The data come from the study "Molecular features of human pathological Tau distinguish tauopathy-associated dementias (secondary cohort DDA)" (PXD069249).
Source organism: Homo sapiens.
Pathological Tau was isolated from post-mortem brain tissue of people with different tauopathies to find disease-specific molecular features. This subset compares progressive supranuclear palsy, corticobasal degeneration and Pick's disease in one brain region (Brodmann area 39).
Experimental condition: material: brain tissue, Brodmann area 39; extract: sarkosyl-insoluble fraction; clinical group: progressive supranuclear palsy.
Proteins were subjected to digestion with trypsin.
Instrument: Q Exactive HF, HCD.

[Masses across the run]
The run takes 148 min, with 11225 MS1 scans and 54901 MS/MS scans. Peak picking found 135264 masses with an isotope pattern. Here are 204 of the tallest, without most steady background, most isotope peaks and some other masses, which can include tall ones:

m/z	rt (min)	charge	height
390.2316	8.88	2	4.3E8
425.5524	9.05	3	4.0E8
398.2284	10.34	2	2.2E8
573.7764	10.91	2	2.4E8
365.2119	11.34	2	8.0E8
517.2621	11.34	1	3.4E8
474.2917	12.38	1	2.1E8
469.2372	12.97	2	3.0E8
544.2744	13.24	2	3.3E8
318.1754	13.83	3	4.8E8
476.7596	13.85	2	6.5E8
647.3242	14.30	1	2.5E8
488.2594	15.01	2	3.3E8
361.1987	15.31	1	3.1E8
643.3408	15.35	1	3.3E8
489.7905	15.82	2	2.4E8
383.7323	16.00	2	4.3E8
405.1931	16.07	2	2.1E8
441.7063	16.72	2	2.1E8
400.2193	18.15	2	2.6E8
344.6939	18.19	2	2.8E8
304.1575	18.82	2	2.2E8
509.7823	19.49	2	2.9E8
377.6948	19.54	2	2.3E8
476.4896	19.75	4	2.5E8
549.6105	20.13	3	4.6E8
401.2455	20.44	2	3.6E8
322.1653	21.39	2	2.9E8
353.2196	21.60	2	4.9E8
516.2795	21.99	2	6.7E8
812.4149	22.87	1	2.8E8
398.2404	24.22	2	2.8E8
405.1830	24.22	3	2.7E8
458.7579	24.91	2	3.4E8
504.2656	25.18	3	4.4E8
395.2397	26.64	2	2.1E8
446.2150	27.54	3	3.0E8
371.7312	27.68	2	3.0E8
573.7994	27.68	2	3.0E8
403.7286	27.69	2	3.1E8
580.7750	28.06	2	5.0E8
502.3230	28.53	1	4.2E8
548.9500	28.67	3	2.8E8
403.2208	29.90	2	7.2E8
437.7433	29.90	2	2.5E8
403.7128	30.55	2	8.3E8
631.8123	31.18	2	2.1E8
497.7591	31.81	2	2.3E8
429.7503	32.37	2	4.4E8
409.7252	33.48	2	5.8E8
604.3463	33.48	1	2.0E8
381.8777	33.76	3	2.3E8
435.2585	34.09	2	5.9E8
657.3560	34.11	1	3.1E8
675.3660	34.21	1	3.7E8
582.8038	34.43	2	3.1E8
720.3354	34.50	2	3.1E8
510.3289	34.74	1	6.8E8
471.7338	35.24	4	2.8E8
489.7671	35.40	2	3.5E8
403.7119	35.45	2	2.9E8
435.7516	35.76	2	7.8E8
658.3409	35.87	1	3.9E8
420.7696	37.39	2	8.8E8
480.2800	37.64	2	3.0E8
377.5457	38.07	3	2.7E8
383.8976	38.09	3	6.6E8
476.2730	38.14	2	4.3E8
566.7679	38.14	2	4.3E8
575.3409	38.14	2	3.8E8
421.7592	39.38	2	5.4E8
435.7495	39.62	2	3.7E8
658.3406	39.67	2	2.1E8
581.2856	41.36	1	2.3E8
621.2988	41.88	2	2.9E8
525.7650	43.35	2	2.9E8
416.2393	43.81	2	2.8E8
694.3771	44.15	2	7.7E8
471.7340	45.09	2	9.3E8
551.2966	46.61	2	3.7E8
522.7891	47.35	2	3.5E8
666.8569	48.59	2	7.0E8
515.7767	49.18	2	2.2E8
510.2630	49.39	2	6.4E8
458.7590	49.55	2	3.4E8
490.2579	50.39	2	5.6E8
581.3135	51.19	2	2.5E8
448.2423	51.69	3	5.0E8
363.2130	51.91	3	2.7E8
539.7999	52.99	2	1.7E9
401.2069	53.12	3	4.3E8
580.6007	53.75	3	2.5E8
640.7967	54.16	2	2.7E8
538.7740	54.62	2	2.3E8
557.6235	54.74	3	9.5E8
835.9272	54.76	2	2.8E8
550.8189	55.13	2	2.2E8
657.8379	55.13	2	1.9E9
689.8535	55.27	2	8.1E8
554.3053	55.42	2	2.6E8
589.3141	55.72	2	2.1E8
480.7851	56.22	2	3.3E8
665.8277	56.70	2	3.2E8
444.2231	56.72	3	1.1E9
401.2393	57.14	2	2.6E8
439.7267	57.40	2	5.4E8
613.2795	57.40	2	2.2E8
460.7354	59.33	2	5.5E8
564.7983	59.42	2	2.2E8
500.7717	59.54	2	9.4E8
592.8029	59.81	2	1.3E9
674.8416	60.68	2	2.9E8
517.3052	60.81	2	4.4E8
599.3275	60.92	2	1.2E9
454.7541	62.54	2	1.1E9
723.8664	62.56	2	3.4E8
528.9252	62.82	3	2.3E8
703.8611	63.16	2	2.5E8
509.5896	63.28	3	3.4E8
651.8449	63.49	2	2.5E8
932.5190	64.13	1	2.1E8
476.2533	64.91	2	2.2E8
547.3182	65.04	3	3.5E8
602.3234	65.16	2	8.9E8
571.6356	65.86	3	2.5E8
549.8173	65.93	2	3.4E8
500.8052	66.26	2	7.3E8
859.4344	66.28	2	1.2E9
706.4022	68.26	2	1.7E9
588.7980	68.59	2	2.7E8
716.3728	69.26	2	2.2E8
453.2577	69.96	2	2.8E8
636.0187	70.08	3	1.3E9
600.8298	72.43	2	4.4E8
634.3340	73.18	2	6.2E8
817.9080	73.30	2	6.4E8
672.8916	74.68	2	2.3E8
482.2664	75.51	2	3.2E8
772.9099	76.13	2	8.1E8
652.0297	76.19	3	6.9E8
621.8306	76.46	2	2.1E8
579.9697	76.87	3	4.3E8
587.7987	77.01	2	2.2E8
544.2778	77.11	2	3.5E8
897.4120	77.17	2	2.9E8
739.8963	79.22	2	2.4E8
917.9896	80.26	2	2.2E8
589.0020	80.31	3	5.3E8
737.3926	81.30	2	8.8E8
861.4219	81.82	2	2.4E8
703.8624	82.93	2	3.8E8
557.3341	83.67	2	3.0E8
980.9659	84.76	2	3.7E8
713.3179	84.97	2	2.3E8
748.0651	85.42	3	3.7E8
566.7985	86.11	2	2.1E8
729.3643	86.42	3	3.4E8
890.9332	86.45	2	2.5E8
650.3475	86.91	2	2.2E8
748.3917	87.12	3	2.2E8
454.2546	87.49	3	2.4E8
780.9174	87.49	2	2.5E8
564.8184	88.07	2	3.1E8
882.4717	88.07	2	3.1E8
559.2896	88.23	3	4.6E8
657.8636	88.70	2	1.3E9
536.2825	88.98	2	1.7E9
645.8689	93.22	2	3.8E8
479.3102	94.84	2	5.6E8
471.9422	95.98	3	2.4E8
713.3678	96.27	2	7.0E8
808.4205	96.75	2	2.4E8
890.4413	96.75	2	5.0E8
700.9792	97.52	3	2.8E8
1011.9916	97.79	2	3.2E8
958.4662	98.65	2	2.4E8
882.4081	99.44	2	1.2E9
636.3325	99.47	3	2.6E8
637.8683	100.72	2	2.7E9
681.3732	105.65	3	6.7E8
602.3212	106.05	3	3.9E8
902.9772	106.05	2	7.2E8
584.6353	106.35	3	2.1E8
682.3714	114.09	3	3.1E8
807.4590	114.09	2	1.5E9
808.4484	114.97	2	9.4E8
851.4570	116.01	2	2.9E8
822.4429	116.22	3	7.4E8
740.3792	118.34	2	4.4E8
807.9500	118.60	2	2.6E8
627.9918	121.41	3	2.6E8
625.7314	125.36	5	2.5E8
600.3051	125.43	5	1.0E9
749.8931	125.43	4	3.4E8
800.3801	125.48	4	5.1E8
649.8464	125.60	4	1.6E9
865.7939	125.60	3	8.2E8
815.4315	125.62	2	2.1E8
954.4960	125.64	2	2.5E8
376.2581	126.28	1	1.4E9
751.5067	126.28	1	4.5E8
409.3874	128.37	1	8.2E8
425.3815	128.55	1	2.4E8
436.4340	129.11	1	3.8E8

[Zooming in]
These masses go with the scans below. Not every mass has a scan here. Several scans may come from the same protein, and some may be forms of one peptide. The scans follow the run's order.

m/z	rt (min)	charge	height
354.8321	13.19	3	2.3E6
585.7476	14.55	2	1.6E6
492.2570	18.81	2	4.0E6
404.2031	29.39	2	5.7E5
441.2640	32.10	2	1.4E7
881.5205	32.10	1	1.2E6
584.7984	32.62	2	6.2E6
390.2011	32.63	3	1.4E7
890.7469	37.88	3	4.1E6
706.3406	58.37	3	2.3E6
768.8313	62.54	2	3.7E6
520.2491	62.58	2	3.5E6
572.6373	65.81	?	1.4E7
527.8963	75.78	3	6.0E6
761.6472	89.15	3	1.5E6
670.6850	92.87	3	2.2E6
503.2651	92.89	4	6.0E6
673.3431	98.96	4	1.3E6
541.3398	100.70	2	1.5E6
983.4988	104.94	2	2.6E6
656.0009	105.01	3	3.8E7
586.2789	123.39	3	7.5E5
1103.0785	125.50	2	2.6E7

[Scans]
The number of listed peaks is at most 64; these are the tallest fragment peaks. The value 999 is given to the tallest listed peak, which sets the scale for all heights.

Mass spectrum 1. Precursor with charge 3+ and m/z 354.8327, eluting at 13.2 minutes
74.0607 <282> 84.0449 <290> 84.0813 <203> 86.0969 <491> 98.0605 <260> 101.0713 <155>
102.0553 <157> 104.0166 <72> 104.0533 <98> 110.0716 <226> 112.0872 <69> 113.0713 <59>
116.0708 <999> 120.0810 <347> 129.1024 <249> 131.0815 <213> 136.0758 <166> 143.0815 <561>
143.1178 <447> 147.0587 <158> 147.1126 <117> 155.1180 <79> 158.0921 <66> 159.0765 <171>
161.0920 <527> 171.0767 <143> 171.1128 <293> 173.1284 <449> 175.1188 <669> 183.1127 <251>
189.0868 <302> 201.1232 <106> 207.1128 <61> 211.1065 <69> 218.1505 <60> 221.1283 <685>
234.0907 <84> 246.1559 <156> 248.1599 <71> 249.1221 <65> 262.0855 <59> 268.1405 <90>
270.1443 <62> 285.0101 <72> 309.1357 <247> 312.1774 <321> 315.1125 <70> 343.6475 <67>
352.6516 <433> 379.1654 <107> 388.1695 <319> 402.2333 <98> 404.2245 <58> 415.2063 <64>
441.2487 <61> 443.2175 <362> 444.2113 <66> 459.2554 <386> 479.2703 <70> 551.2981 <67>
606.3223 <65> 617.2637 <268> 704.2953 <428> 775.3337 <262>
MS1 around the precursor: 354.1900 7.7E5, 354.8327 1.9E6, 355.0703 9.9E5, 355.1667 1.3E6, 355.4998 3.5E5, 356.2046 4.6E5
Suggested sequence: STVASC[+71.0371]MHR [0.90]
Source protein: Calcium/calmodulin-dependent protein kinase type II subunit alpha (CAMK2A, Q9UQM7)
Labelled peaks:
175.1188,y1
161.0920,a2
352.6516,y5²⁺
704.2953,y5
443.2175,y3
312.1774,y2
388.1695,y6²⁺
189.0868,b2
74.0607,T immonium
617.2637,y4
775.3337,y6
309.1357,y4²⁺
110.0716,H immonium
171.0767,b2-H2O
379.1654,y6-H2O²⁺
104.0533,M immonium
112.0872,R-NH3 immonium
343.6475,y5-H2O²⁺
158.0921,y1-NH3
270.1443,b3-H2O

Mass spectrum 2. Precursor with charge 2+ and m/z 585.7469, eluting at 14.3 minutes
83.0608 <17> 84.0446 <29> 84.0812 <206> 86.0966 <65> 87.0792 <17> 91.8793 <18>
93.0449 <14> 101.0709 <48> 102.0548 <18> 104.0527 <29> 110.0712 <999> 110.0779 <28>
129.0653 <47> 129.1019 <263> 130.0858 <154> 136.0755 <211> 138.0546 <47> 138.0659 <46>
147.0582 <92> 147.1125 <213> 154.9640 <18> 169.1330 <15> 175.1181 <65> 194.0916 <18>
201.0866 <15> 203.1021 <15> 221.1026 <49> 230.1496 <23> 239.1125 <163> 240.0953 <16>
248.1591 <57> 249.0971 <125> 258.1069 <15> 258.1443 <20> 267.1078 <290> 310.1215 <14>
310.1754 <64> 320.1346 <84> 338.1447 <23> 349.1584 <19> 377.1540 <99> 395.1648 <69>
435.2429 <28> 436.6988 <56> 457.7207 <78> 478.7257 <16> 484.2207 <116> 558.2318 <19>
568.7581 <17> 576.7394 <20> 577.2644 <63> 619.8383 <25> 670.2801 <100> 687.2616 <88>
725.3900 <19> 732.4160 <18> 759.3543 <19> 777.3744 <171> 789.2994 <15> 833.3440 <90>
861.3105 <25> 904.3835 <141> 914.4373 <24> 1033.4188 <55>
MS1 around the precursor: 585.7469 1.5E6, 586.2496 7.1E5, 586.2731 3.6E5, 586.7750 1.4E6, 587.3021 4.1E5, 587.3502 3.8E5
Suggested sequence: HEAYGEC[+71.0371]YK [0.90]
Source protein: Collagen alpha-2(VI) chain (COL6A2, P12110)
Labelled peaks:
110.0712,H immonium
267.1078,b2
129.1019,y1-H2O
147.1125,y1
136.0755,Y immonium
84.0812,K-NH3 immonium
239.1125,a2
130.0858,y1-NH3
904.3835,y7
249.0971,b2-H2O
484.2207,y3
670.2801,y5
833.3440,y6
687.2616,b6
320.1346,b3-H2O
310.1754,y2
1033.4188,y8
84.0446,E-H2O immonium
861.3105,b7
338.1447,b3
576.7394,p-H2O²⁺
558.2318,b5
102.0548,E immonium
201.0866,int(EA)

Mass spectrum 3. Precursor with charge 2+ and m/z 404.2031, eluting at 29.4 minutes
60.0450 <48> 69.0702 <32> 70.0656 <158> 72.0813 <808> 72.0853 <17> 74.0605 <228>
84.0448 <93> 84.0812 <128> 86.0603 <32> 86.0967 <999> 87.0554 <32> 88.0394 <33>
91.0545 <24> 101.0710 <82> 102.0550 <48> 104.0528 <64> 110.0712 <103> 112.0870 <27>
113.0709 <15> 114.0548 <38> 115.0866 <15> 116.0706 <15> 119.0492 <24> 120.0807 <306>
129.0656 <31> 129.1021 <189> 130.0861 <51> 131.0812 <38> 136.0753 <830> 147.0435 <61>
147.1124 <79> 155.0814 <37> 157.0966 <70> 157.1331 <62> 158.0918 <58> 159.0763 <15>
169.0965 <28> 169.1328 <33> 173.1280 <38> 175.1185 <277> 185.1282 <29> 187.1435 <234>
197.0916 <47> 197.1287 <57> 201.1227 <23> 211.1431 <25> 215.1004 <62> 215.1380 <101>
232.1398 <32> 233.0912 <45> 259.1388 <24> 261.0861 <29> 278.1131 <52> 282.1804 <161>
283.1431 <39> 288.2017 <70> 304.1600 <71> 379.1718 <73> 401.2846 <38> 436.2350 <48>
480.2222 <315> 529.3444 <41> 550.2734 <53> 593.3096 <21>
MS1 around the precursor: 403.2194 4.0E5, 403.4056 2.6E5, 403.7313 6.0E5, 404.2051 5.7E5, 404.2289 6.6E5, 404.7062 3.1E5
Suggested sequence: [+42.0106]-ATITCTR [0.99]
Source protein: Calcium/calmodulin-dependent protein kinase type II subunit alpha (CAMK2A, Q9UQM7)
Labelled peaks:
86.0967,L/I immonium
480.2222,y4
175.1185,y1
74.0605,T immonium
379.1718,y3
215.1004,b2
158.0918,y1-NH3
197.0916,b2-H2O
114.0548,b1
86.0603,a1
112.0870,R-NH3 immonium
259.1388,y2-NH3
593.3096,y5

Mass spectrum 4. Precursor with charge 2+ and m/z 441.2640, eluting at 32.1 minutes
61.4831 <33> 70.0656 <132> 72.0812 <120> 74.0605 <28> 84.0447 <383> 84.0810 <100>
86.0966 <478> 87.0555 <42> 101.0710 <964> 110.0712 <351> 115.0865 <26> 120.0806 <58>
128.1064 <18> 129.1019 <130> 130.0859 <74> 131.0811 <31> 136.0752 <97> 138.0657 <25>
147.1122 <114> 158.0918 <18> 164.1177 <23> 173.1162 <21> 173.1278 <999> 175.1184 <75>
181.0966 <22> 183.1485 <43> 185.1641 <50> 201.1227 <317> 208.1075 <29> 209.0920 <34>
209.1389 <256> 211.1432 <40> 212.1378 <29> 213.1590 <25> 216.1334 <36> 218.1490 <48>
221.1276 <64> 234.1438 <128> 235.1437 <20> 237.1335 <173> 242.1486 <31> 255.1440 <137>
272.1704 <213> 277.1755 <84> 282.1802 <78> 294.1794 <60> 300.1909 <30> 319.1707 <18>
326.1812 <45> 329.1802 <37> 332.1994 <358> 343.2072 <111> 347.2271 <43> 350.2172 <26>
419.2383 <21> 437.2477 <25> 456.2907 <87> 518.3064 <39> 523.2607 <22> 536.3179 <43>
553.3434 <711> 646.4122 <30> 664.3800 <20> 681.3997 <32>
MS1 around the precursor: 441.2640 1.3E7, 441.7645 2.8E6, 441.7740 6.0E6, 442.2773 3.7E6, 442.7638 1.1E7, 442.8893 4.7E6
Suggested sequence: SLQPLAPR [0.99]
Source protein: Major vault protein (MVP, Q14764)
Labelled peaks:
173.1278,a2
101.0710,Q immonium
553.3434,y5
86.0966,L/I immonium
84.0447,Q-NH3 immonium
201.1227,b2
272.1704,y2
255.1440,y2-NH3
70.0656,P immonium
343.2072,y3
456.2907,y4
277.1755,y5²⁺
282.1802,int(PLA)
175.1184,y1
326.1812,y3-NH3
183.1485,int(PL-CO)
536.3179,y5-NH3
211.1432,int(PL)
329.1802,b3
681.3997,y6
242.1486,int(LQ)
664.3800,y6-NH3
158.0918,y1-NH3
Probable co-eluting peptide: HVLSVLSK [z=2] - y1 147.1122, y2 234.1438, b2 237.1335, y3 347.2271, b3 350.2172, b4 437.2477, y6 646.4122

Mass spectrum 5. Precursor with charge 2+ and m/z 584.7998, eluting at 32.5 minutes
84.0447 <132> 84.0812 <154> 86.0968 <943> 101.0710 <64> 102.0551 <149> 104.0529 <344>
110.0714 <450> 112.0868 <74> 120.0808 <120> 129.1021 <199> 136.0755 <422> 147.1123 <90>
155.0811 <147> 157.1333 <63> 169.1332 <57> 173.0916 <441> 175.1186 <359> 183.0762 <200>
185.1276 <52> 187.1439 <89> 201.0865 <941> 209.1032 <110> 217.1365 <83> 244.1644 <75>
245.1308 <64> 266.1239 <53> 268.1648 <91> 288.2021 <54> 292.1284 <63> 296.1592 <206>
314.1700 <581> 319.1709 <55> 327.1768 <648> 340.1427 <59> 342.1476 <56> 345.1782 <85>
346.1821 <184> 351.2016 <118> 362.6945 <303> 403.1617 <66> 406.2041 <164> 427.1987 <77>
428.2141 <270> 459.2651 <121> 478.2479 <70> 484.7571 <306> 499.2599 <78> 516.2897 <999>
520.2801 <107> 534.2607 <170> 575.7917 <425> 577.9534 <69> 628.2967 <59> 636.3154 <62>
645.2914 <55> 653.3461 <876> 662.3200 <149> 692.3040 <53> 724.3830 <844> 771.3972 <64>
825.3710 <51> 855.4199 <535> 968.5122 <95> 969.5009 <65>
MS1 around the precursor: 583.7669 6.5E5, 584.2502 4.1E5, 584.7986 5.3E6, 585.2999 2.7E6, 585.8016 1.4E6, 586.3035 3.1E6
Suggested sequence: EALMAHGLGNR [0.99]
Source protein: Delta-aminolevulinic acid dehydratase (ALAD, P13716)
Labelled peaks:
516.2897,y5
86.0968,L/I immonium
201.0865,b2
653.3461,y6
724.3830,y7
327.1768,y6²⁺
314.1700,b3
855.4199,y8
110.0714,H immonium
173.0916,a2
575.7917,p-H2O²⁺
175.1186,y1
104.0529,M immonium
484.7571,y9²⁺
362.6945,y7²⁺
428.2141,y8²⁺
296.1592,b3-H2O
183.0762,b2-H2O
346.1821,y3
102.0551,a1
84.0447,E-H2O immonium
459.2651,y4
209.1032,int(AH)
520.2801,y10²⁺
968.5122,y9
217.1365,int(LM-CO)
499.2599,y5-NH3
427.1987,b4-H2O
112.0868,R-NH3 immonium
245.1308,int(LM)
157.1333,int(AL-CO)
636.3154,y6-NH3
340.1427,int(MAH)
266.1239,int(AHG)
185.1276,int(AL)

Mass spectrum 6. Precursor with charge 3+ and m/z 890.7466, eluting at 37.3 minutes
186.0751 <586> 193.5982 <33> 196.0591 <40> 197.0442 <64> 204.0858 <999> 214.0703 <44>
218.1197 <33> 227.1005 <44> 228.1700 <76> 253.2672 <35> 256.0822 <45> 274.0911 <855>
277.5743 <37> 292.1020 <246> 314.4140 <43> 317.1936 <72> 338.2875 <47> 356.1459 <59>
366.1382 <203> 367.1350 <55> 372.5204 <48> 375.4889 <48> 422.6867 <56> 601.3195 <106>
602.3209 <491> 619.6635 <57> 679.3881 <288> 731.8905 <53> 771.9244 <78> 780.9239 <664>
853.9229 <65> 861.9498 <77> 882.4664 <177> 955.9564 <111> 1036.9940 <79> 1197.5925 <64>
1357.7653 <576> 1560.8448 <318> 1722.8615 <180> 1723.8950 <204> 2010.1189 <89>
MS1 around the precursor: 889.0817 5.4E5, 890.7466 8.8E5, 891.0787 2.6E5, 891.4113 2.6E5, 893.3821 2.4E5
Suggested sequence: no peptide assigned

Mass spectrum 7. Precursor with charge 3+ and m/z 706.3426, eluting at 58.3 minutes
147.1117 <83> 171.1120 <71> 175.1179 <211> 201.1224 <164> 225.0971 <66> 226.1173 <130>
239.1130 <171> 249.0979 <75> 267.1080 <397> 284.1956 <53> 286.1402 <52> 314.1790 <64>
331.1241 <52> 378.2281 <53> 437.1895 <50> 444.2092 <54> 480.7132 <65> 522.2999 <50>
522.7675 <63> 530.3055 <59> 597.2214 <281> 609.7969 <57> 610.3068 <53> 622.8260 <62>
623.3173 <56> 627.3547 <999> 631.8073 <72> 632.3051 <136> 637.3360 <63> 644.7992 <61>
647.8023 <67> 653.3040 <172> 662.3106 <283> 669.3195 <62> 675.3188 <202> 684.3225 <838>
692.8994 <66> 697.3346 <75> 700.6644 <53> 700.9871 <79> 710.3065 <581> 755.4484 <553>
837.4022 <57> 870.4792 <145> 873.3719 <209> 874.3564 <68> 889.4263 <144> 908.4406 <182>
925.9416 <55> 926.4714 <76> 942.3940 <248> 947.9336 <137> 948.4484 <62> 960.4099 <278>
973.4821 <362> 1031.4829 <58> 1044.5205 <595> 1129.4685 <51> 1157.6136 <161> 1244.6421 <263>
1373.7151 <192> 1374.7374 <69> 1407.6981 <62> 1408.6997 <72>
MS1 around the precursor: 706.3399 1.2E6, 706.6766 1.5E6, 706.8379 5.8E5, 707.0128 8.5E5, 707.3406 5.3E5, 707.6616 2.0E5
Suggested sequence: HESENLYSIACDKPQQVR [0.99]
Source protein: Collagen alpha-2(VI) chain (COL6A2, P12110)
Labelled peaks:
627.3547,y5
1044.5205,y9
710.3065,b6
755.4484,y6
267.1080,b2
973.4821,y8
597.2214,b5
960.4099,b8
1244.6421,y11
942.3940,b8-H2O
175.1179,y1
873.3719,b7
239.1130,a2
201.1224,int(SI)
1157.6136,y10
870.4792,y7
226.1173,int(PQ)
249.0979,b2-H2O
1408.6997,y12 13C
480.7132,b8²⁺
314.1790,y5²⁺
522.7675,y9²⁺
1407.6981,y12
622.8260,y11²⁺
530.3055,y4
925.9416,y16²⁺
444.2092,int(SENL)
378.2281,y6²⁺
700.6644,p-NH3³⁺
331.1241,int(SEN)
437.1895,b7²⁺

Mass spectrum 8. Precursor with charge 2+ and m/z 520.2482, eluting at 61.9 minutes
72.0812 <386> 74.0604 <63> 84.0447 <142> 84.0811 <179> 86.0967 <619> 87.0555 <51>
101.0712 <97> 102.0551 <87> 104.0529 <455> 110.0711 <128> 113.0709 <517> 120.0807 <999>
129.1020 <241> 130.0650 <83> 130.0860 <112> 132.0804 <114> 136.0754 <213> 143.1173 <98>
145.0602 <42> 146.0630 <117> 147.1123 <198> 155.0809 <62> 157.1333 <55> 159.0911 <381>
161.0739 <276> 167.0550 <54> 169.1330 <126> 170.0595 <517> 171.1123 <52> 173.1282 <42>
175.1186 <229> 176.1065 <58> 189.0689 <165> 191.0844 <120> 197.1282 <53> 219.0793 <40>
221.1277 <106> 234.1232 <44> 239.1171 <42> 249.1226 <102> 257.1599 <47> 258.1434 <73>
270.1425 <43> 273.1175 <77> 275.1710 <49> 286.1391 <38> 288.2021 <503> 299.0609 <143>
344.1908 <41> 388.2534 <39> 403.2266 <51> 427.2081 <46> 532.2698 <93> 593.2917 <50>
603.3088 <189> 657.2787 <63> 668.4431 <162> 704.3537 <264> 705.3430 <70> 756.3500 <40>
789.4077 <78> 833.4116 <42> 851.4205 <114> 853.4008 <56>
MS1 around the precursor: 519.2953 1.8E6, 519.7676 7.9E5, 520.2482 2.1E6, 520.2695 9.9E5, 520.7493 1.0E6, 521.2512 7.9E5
Suggested sequence: GMFTAEDLR [0.99]
Source protein: V-type proton ATPase subunit F (ATP6V1F, Q16864)
Labelled peaks:
120.0807,F immonium
86.0967,L/I immonium
288.2021,y2
104.0529,M immonium
161.0739,a2
704.3537,y6
175.1186,y1
603.3088,y5
189.0689,b2
84.0447,E-H2O immonium
851.4205,y7
221.1277,int(FT-CO)
249.1226,int(FT)
532.2698,y4
102.0551,E immonium
74.0604,T immonium
403.2266,y3
833.4116,y7-H2O

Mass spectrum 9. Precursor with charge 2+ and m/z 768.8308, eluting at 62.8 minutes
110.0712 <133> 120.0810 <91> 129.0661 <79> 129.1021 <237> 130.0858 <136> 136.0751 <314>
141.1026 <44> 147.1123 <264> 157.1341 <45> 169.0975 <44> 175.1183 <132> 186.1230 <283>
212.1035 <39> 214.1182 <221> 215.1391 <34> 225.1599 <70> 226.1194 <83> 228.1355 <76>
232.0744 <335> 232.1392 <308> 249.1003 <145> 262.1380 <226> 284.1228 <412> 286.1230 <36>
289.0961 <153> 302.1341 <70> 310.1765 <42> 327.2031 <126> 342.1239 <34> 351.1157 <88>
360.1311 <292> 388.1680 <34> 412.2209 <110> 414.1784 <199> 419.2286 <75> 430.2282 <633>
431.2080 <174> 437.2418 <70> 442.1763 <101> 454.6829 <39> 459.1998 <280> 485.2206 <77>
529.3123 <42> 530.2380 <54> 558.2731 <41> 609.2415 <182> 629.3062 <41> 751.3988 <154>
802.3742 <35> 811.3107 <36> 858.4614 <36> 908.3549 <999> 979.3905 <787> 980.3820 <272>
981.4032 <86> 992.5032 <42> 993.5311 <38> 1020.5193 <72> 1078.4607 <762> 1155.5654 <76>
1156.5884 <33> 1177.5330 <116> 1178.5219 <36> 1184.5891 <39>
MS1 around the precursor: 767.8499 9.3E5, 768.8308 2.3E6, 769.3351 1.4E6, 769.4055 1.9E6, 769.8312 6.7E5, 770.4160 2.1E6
Suggested sequence: AGCQVVAPSDMMDGR [0.99]
Source protein: Delta-aminolevulinic acid dehydratase (ALAD, P13716)
Labelled peaks:
908.3549,y8
979.3905,y9
1078.4607,y10
232.0744,b3
232.1392,y2
360.1311,b4
459.1998,b5
609.2415,y5
431.2080,a5
289.0961,int(GCQ)
175.1183,y1
327.2031,int(QVV)
1177.5330,y11
442.1763,b5-NH3
129.0661,b2
228.1355,int(QV)
141.1026,int(AP-CO)
169.0975,int(AP)
558.2731,b6
629.3062,b7
454.6829,y8²⁺
811.3107,y7
342.1239,b4-H2O

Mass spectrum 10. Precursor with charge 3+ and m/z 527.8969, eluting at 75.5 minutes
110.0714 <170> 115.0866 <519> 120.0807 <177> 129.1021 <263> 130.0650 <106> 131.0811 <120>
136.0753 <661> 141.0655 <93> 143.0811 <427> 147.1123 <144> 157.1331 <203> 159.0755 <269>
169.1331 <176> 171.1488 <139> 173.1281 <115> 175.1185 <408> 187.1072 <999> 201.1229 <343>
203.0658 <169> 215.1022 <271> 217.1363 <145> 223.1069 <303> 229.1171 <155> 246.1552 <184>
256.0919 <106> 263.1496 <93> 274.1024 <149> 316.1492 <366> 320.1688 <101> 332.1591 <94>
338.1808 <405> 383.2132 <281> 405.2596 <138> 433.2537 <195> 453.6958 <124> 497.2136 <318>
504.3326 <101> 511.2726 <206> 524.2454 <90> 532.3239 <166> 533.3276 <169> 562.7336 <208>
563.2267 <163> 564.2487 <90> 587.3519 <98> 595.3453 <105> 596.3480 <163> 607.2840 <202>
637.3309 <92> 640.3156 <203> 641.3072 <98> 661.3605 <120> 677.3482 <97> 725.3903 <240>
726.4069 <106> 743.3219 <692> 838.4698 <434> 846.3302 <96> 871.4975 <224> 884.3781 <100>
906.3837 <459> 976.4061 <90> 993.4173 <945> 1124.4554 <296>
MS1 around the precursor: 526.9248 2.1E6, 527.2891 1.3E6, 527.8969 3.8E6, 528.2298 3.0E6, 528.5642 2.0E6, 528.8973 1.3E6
Suggested sequence: AASDLMSYCEQHAR [0.99]
Source protein: Guanine nucleotide-binding protein G(I)/G(S)/G(O) subunit gamma-7 (GNG7, O60262)
Labelled peaks:
993.4173,y8
743.3219,y6
136.0753,Y immonium
115.0866,a2
906.3837,y7
143.0811,b2
175.1185,y1
316.1492,int(SDL)
201.1229,int(DL-CO)
497.2136,y8²⁺
1124.4554,y9
383.2132,y3
159.0755,int(AS)
562.7336,y9²⁺
511.2726,y4
640.3156,y5
246.1552,y2
110.0714,H immonium
203.0658,int(SD)
229.1171,int(DL)
274.1024,int(ASD)
453.6958,y7²⁺
131.0811,int(AS-CO)
256.0919,int(ASD-H2O)
141.0655,int(AS-H2O)

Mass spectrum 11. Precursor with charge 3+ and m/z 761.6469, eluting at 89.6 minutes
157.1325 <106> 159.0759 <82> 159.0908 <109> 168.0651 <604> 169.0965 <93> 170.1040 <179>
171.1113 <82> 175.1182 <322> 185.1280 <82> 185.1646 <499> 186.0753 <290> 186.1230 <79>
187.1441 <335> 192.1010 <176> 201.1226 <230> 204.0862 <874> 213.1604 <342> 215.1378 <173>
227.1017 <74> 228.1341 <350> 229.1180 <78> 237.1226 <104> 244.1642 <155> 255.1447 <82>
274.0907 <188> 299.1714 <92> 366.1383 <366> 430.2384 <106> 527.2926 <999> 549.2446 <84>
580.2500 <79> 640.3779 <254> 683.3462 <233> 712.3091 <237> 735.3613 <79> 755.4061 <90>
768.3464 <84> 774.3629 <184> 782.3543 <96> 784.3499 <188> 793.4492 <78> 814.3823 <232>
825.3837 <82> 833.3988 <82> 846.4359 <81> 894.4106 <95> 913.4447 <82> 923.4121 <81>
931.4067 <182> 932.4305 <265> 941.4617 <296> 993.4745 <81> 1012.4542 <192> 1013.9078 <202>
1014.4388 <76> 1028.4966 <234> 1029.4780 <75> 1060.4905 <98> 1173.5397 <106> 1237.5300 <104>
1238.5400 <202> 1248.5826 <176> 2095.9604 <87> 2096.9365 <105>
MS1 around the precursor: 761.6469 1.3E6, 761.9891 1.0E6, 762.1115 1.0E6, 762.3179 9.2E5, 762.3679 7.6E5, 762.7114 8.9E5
Suggested sequence: no peptide assigned

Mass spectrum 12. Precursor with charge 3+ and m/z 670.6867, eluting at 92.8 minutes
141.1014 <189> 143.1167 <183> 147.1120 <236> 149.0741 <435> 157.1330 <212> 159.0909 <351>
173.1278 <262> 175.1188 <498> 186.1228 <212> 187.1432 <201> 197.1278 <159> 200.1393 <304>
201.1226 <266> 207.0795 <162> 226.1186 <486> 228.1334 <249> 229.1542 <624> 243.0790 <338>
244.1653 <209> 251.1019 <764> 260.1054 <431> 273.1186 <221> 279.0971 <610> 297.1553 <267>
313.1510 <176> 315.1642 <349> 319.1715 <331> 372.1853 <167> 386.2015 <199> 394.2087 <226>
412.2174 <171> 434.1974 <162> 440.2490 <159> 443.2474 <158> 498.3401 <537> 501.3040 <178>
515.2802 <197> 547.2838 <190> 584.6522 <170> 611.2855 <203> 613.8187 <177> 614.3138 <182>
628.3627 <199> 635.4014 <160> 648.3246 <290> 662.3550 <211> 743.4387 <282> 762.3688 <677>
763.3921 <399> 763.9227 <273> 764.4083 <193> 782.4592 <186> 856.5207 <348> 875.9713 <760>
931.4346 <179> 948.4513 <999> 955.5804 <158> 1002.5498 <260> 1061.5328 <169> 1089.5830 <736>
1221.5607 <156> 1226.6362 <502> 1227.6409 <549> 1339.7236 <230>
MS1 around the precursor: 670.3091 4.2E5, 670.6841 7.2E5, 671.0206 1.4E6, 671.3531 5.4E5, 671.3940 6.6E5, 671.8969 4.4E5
Suggested sequence: MQPQSVLHSGYFHPLLR [0.99]
Source protein: Delta-aminolevulinic acid dehydratase (ALAD, P13716)
Labelled peaks:
875.9713,y15²⁺
1089.5830,y9
1227.6409,y10 13C
498.3401,y4
1226.6362,y10
175.1188,y1
260.1054,b2
315.1642,int(QSV)
243.0790,b2-NH3
297.1553,int(QSV-H2O)
1002.5498,y8
1339.7236,y11
782.4592,y6
613.8187,y10²⁺
313.1510,int(PQS)
412.2174,int(PQSV)
635.4014,y5

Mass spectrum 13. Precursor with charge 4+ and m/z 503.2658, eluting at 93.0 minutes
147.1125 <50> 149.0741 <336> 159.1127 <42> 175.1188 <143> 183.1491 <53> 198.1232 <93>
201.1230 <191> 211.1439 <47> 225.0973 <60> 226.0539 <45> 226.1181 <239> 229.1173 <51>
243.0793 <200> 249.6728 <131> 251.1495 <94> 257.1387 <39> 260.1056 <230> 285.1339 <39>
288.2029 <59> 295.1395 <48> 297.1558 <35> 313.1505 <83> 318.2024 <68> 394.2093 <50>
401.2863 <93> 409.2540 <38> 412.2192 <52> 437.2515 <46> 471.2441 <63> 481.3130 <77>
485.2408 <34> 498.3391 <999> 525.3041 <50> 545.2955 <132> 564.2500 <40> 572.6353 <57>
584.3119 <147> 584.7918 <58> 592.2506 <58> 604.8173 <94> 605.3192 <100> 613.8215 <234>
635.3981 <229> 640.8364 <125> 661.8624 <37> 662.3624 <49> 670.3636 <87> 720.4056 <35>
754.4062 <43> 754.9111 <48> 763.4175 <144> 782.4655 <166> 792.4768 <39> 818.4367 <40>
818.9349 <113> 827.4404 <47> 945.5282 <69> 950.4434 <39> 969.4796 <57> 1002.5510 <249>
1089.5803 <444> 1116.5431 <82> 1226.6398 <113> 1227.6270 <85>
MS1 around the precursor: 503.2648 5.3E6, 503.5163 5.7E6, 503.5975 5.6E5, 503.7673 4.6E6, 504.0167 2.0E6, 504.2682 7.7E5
The same neutral mass as scan 12, at another charge and at about the same time. Recurring here: scan 12's y1, y4, y5, y6, y8, y9, y10 and y10²⁺.
Suggested sequence: MQPQSVLHSGYFHPLLR [0.99]
Source protein: Delta-aminolevulinic acid dehydratase (ALAD, P13716)
Labelled peaks:
498.3391,y4
1089.5803,y9
1002.5510,y8
226.1181,int(QP)
613.8215,y10²⁺
260.1056,b2
635.3981,y5
243.0793,b2-NH3
782.4655,y6
584.3119,y15³⁺
763.4175,y13²⁺
175.1188,y1
545.2955,y9²⁺
249.6728,y4²⁺
818.9349,y14-NH3²⁺
1226.6398,y10
605.3192,y10-H2O²⁺ 13C
251.1495,int(LH)
604.8173,y10-H2O²⁺
401.2863,y3
198.1232,int(QP-CO)
670.3636,y11²⁺
313.1505,int(PQS)
481.3130,y4-NH3
945.5282,y7
318.2024,y5²⁺
225.0973,int(HS)
288.2029,y2
183.1491,int(PL-CO)
412.2192,int(PQSV)
525.3041,int(PQSVL)
662.3624,int(PQSVLH)
295.1395,int(PQS-H2O)
754.9111,y13-H2O²⁺ 13C
211.1439,int(PL)
827.4404,y14²⁺
437.2515,int(SVLH)
754.4062,y13-H2O²⁺
818.4367,y14-H2O²⁺
257.1387,int(FH-CO)
285.1339,int(FH)

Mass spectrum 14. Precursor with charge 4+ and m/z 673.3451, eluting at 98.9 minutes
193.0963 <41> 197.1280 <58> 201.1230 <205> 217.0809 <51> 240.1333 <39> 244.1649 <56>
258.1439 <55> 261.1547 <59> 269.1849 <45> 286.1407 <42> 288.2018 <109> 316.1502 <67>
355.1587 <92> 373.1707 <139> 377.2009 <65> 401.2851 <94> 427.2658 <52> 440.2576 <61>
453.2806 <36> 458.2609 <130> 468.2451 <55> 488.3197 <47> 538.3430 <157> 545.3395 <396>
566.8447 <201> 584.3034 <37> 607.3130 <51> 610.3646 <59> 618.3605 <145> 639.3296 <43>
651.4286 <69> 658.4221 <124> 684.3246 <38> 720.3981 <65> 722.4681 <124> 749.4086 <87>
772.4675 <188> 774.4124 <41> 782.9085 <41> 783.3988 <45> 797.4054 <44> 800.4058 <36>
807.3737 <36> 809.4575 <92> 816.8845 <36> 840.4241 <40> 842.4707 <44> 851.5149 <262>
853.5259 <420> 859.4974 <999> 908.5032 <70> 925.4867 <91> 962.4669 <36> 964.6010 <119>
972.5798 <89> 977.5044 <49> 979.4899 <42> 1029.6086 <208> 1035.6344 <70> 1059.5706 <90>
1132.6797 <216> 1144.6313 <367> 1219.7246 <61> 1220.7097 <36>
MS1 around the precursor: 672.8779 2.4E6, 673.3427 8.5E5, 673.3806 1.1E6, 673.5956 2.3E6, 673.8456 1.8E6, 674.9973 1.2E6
Suggested sequence: VPKDERGSAADSEESPAIEAIHLLR [0.90]
Source protein: Delta-aminolevulinic acid dehydratase (ALAD, P13716)
Labelled peaks:
851.5149,y7
1132.6797,y10
566.8447,y10²⁺
538.3430,y4
373.1707,int(KDE)
722.4681,y6
964.6010,y8
288.2018,y2
401.2851,y3
355.1587,int(KDE-H2O)
1035.6344,y9
651.4286,y5
440.2576,b4
1219.7246,y11
610.3646,y11²⁺
197.1280,b2
782.9085,y14²⁺
774.4124,y14-NH3²⁺
840.4241,y15²⁺
584.3034,y16³⁺

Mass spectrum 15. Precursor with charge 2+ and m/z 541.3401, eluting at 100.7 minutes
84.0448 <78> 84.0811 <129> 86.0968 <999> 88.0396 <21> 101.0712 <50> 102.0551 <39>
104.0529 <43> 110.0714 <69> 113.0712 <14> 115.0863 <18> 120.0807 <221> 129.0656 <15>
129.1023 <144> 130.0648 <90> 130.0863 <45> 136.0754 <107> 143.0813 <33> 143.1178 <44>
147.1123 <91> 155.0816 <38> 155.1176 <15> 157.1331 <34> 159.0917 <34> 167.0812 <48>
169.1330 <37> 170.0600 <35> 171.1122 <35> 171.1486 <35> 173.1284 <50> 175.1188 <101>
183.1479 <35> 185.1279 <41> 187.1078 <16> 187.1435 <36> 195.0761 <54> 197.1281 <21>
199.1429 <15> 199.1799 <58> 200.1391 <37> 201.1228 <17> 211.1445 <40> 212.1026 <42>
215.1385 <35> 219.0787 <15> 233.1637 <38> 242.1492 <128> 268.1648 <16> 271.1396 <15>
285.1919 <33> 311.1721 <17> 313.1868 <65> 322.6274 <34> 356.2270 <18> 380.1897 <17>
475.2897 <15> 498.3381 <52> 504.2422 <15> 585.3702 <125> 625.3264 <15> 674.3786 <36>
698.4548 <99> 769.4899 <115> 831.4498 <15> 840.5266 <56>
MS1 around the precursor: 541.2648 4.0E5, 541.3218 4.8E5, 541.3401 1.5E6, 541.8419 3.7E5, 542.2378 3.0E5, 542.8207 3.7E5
Suggested sequence: AGLAALSPLLR [0.99]
Source protein: Isoform 3 of 4-trimethylaminobutyraldehyde dehydrogenase (ALDH9A1, P49189-3)
Labelled peaks:
86.0968,L/I immonium
242.1492,b3
585.3702,y5
769.4899,y7
175.1188,y1
698.4548,y6
313.1868,b4
840.5266,y8
498.3381,y4
173.1284,int(LS-CO)
101.0712,a2
143.1178,int(GL-CO)
185.1279,int(LA)
211.1445,int(PL)
171.1122,int(GL)
183.1479,int(PL-CO)
157.1331,int(LA-CO)
285.1919,a4
143.0813,int(AA)
115.0863,int(AA-CO)
201.1228,int(LS)
129.0656,b2

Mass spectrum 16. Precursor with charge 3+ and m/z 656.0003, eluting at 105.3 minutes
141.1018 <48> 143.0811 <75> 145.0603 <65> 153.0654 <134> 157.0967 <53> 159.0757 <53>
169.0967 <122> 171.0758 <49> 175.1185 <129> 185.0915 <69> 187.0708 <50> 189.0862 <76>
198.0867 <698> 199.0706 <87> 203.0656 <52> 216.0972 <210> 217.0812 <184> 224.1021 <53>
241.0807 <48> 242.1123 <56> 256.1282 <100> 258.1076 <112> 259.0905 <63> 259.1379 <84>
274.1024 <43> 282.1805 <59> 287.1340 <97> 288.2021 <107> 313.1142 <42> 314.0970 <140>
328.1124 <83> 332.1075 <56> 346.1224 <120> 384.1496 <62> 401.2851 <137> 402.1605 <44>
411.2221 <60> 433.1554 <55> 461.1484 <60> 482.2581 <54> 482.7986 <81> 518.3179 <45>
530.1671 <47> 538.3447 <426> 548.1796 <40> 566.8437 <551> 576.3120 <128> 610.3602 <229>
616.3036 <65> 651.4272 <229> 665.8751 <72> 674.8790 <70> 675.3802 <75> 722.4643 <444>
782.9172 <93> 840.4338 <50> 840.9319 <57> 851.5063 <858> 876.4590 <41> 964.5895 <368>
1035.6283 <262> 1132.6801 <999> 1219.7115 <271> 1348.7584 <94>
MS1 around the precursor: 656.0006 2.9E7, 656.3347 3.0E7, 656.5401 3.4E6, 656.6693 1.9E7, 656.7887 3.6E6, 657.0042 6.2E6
Against scan 14, the neutral mass is about 724.37 Da lighter. Recurring here: scan 14's y8, y9, y10, y10²⁺, y11, y11²⁺, y14²⁺ and y15²⁺.
Suggested sequence: GSAADSEESPAIEAIHLLR [0.99]
Source protein: Delta-aminolevulinic acid dehydratase (ALAD, P13716)
Labelled peaks:
1132.6801,y10
851.5063,y7
198.0867,b3-H2O
566.8437,y10²⁺
722.4643,y6
538.3447,y4
964.5895,y8
1219.7115,y11
1035.6283,y9
651.4272,y5
610.3602,y11²⁺
216.0972,b3
217.0812,int(SE)
314.0970,int(DSE-H2O)
401.2851,y3
175.1185,y1
169.0967,int(PA)
346.1224,int(SEE)
258.1076,int(AAD)
288.2021,y2
256.1282,int(SPA)
287.1340,b4
1348.7584,y12
782.9172,y14²⁺
199.0706,int(SE-H2O)
259.1379,a4
328.1124,int(SEE-H2O)
482.7986,y8²⁺
189.0862,int(SE-CO)
675.3802,y12²⁺ 13C
143.0811,int(AA)
665.8751,y12-H2O²⁺
674.8790,y12²⁺
185.0915,int(SP)
145.0603,b2
259.0905,int(EE)
384.1496,b5-H2O
411.2221,int(PAIE)
461.1484,int(DSEE)
282.1805,int(PAI)
840.9319,y15²⁺ 13C
332.1075,int(DSE)
433.1554,int(SEES)
482.2581,int(PAIEA)
157.0967,int(SP-CO)
159.0757,int(SA)
203.0656,int(DS)
187.0708,int(AD)
840.4338,y15²⁺
141.1018,int(PA-CO)
241.0807,int(EE-H2O)
518.3179,y9²⁺
402.1605,b5
274.1024,int(ADS)

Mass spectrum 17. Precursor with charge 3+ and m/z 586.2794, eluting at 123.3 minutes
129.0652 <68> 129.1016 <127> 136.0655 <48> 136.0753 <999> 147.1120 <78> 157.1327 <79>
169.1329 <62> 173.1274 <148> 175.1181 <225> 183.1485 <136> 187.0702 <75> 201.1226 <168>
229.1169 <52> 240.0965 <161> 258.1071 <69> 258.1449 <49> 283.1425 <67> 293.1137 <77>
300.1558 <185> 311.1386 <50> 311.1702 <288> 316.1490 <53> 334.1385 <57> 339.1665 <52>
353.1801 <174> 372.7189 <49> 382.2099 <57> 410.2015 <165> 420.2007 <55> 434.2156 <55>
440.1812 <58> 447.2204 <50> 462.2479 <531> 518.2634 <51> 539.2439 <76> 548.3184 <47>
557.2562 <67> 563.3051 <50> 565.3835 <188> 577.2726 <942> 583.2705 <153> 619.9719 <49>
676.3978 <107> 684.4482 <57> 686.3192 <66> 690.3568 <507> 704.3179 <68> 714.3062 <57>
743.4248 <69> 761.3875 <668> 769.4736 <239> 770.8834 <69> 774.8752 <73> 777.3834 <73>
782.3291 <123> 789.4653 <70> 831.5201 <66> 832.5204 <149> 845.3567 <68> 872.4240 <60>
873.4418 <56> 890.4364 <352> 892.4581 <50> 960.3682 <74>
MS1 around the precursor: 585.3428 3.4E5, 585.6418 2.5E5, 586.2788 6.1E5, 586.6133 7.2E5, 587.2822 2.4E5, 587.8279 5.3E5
Suggested sequence: EQLGEFYEALDC[+71.0371]LR [0.75]
Source protein: Alpha-1-acid glycoprotein 1 (ORM1, P02763), if the peptide is right
Labelled peaks:
136.0753,Y immonium
577.2726,y4
761.3875,y6
462.2479,y3
690.3568,y5
890.4364,y7
175.1181,y1
300.1558,int(LGE)
353.1801,b3-H2O
201.1226,int(LD-CO)
410.2015,b4-H2O
240.0965,b2-H2O
293.1137,int(YE)
539.2439,b5-H2O
187.0702,int(GE)
258.1071,b2
704.3179,b6
283.1425,int(FY-CO)
557.2562,b5
872.4240,y7-H2O
440.1812,int(EFY)
334.1385,int(GEF)
229.1169,int(LD)
311.1386,int(FY)
447.2204,int(LGEF)

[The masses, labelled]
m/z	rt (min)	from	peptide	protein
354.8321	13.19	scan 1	STVASC[+71.0371]MHR	CAMK2A
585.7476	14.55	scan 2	HEAYGEC[+71.0371]YK	COL6A2
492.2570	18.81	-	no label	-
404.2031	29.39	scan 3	[+42.0106]-ATITCTR	CAMK2A
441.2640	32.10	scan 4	SLQPLAPR	MVP
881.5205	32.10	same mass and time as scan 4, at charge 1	SLQPLAPR	MVP
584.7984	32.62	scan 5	EALMAHGLGNR	ALAD
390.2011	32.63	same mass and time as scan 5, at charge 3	EALMAHGLGNR	ALAD
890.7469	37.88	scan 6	no label	-
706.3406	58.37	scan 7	HESENLYSIACDKPQQVR	COL6A2
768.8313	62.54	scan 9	AGCQVVAPSDMMDGR	ALAD
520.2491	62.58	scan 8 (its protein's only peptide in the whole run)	GMFTAEDLR	ATP6V1F (rests on one peptide)
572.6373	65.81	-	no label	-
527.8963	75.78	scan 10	AASDLMSYCEQHAR	GNG7
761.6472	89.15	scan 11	no label	-
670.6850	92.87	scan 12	MQPQSVLHSGYFHPLLR	ALAD
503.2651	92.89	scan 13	MQPQSVLHSGYFHPLLR	ALAD
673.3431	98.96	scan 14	VPKDERGSAADSEESPAIEAIHLLR	ALAD
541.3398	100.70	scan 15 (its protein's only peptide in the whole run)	AGLAALSPLLR	ALDH9A1 (rests on one peptide)
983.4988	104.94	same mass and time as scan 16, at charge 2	GSAADSEESPAIEAIHLLR	ALAD
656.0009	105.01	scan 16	GSAADSEESPAIEAIHLLR	ALAD
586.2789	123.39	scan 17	EQLGEFYEALDC[+71.0371]LR (uncertain)	ORM1, if the peptide is right
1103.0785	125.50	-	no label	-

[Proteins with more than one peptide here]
- Scans 1 and 3: 2 peptides of Calcium/calmodulin-dependent protein kinase type II subunit alpha (CAMK2A, Q9UQM7). These scans cover residues 2-8 and 275-283 of its 478 residues.
- Scans 2 and 7: 2 peptides of Collagen alpha-2(VI) chain (COL6A2, P12110). These scans cover residues 240-248 and 767-784 of its 1019 residues.
- Scans 5, 9, 12, 13, 14 and 16: 5 peptides of Delta-aminolevulinic acid dehydratase (ALAD, P13716). These scans cover residues 1-17, 85-109, 160-174 and 180-190 of its 330 residues.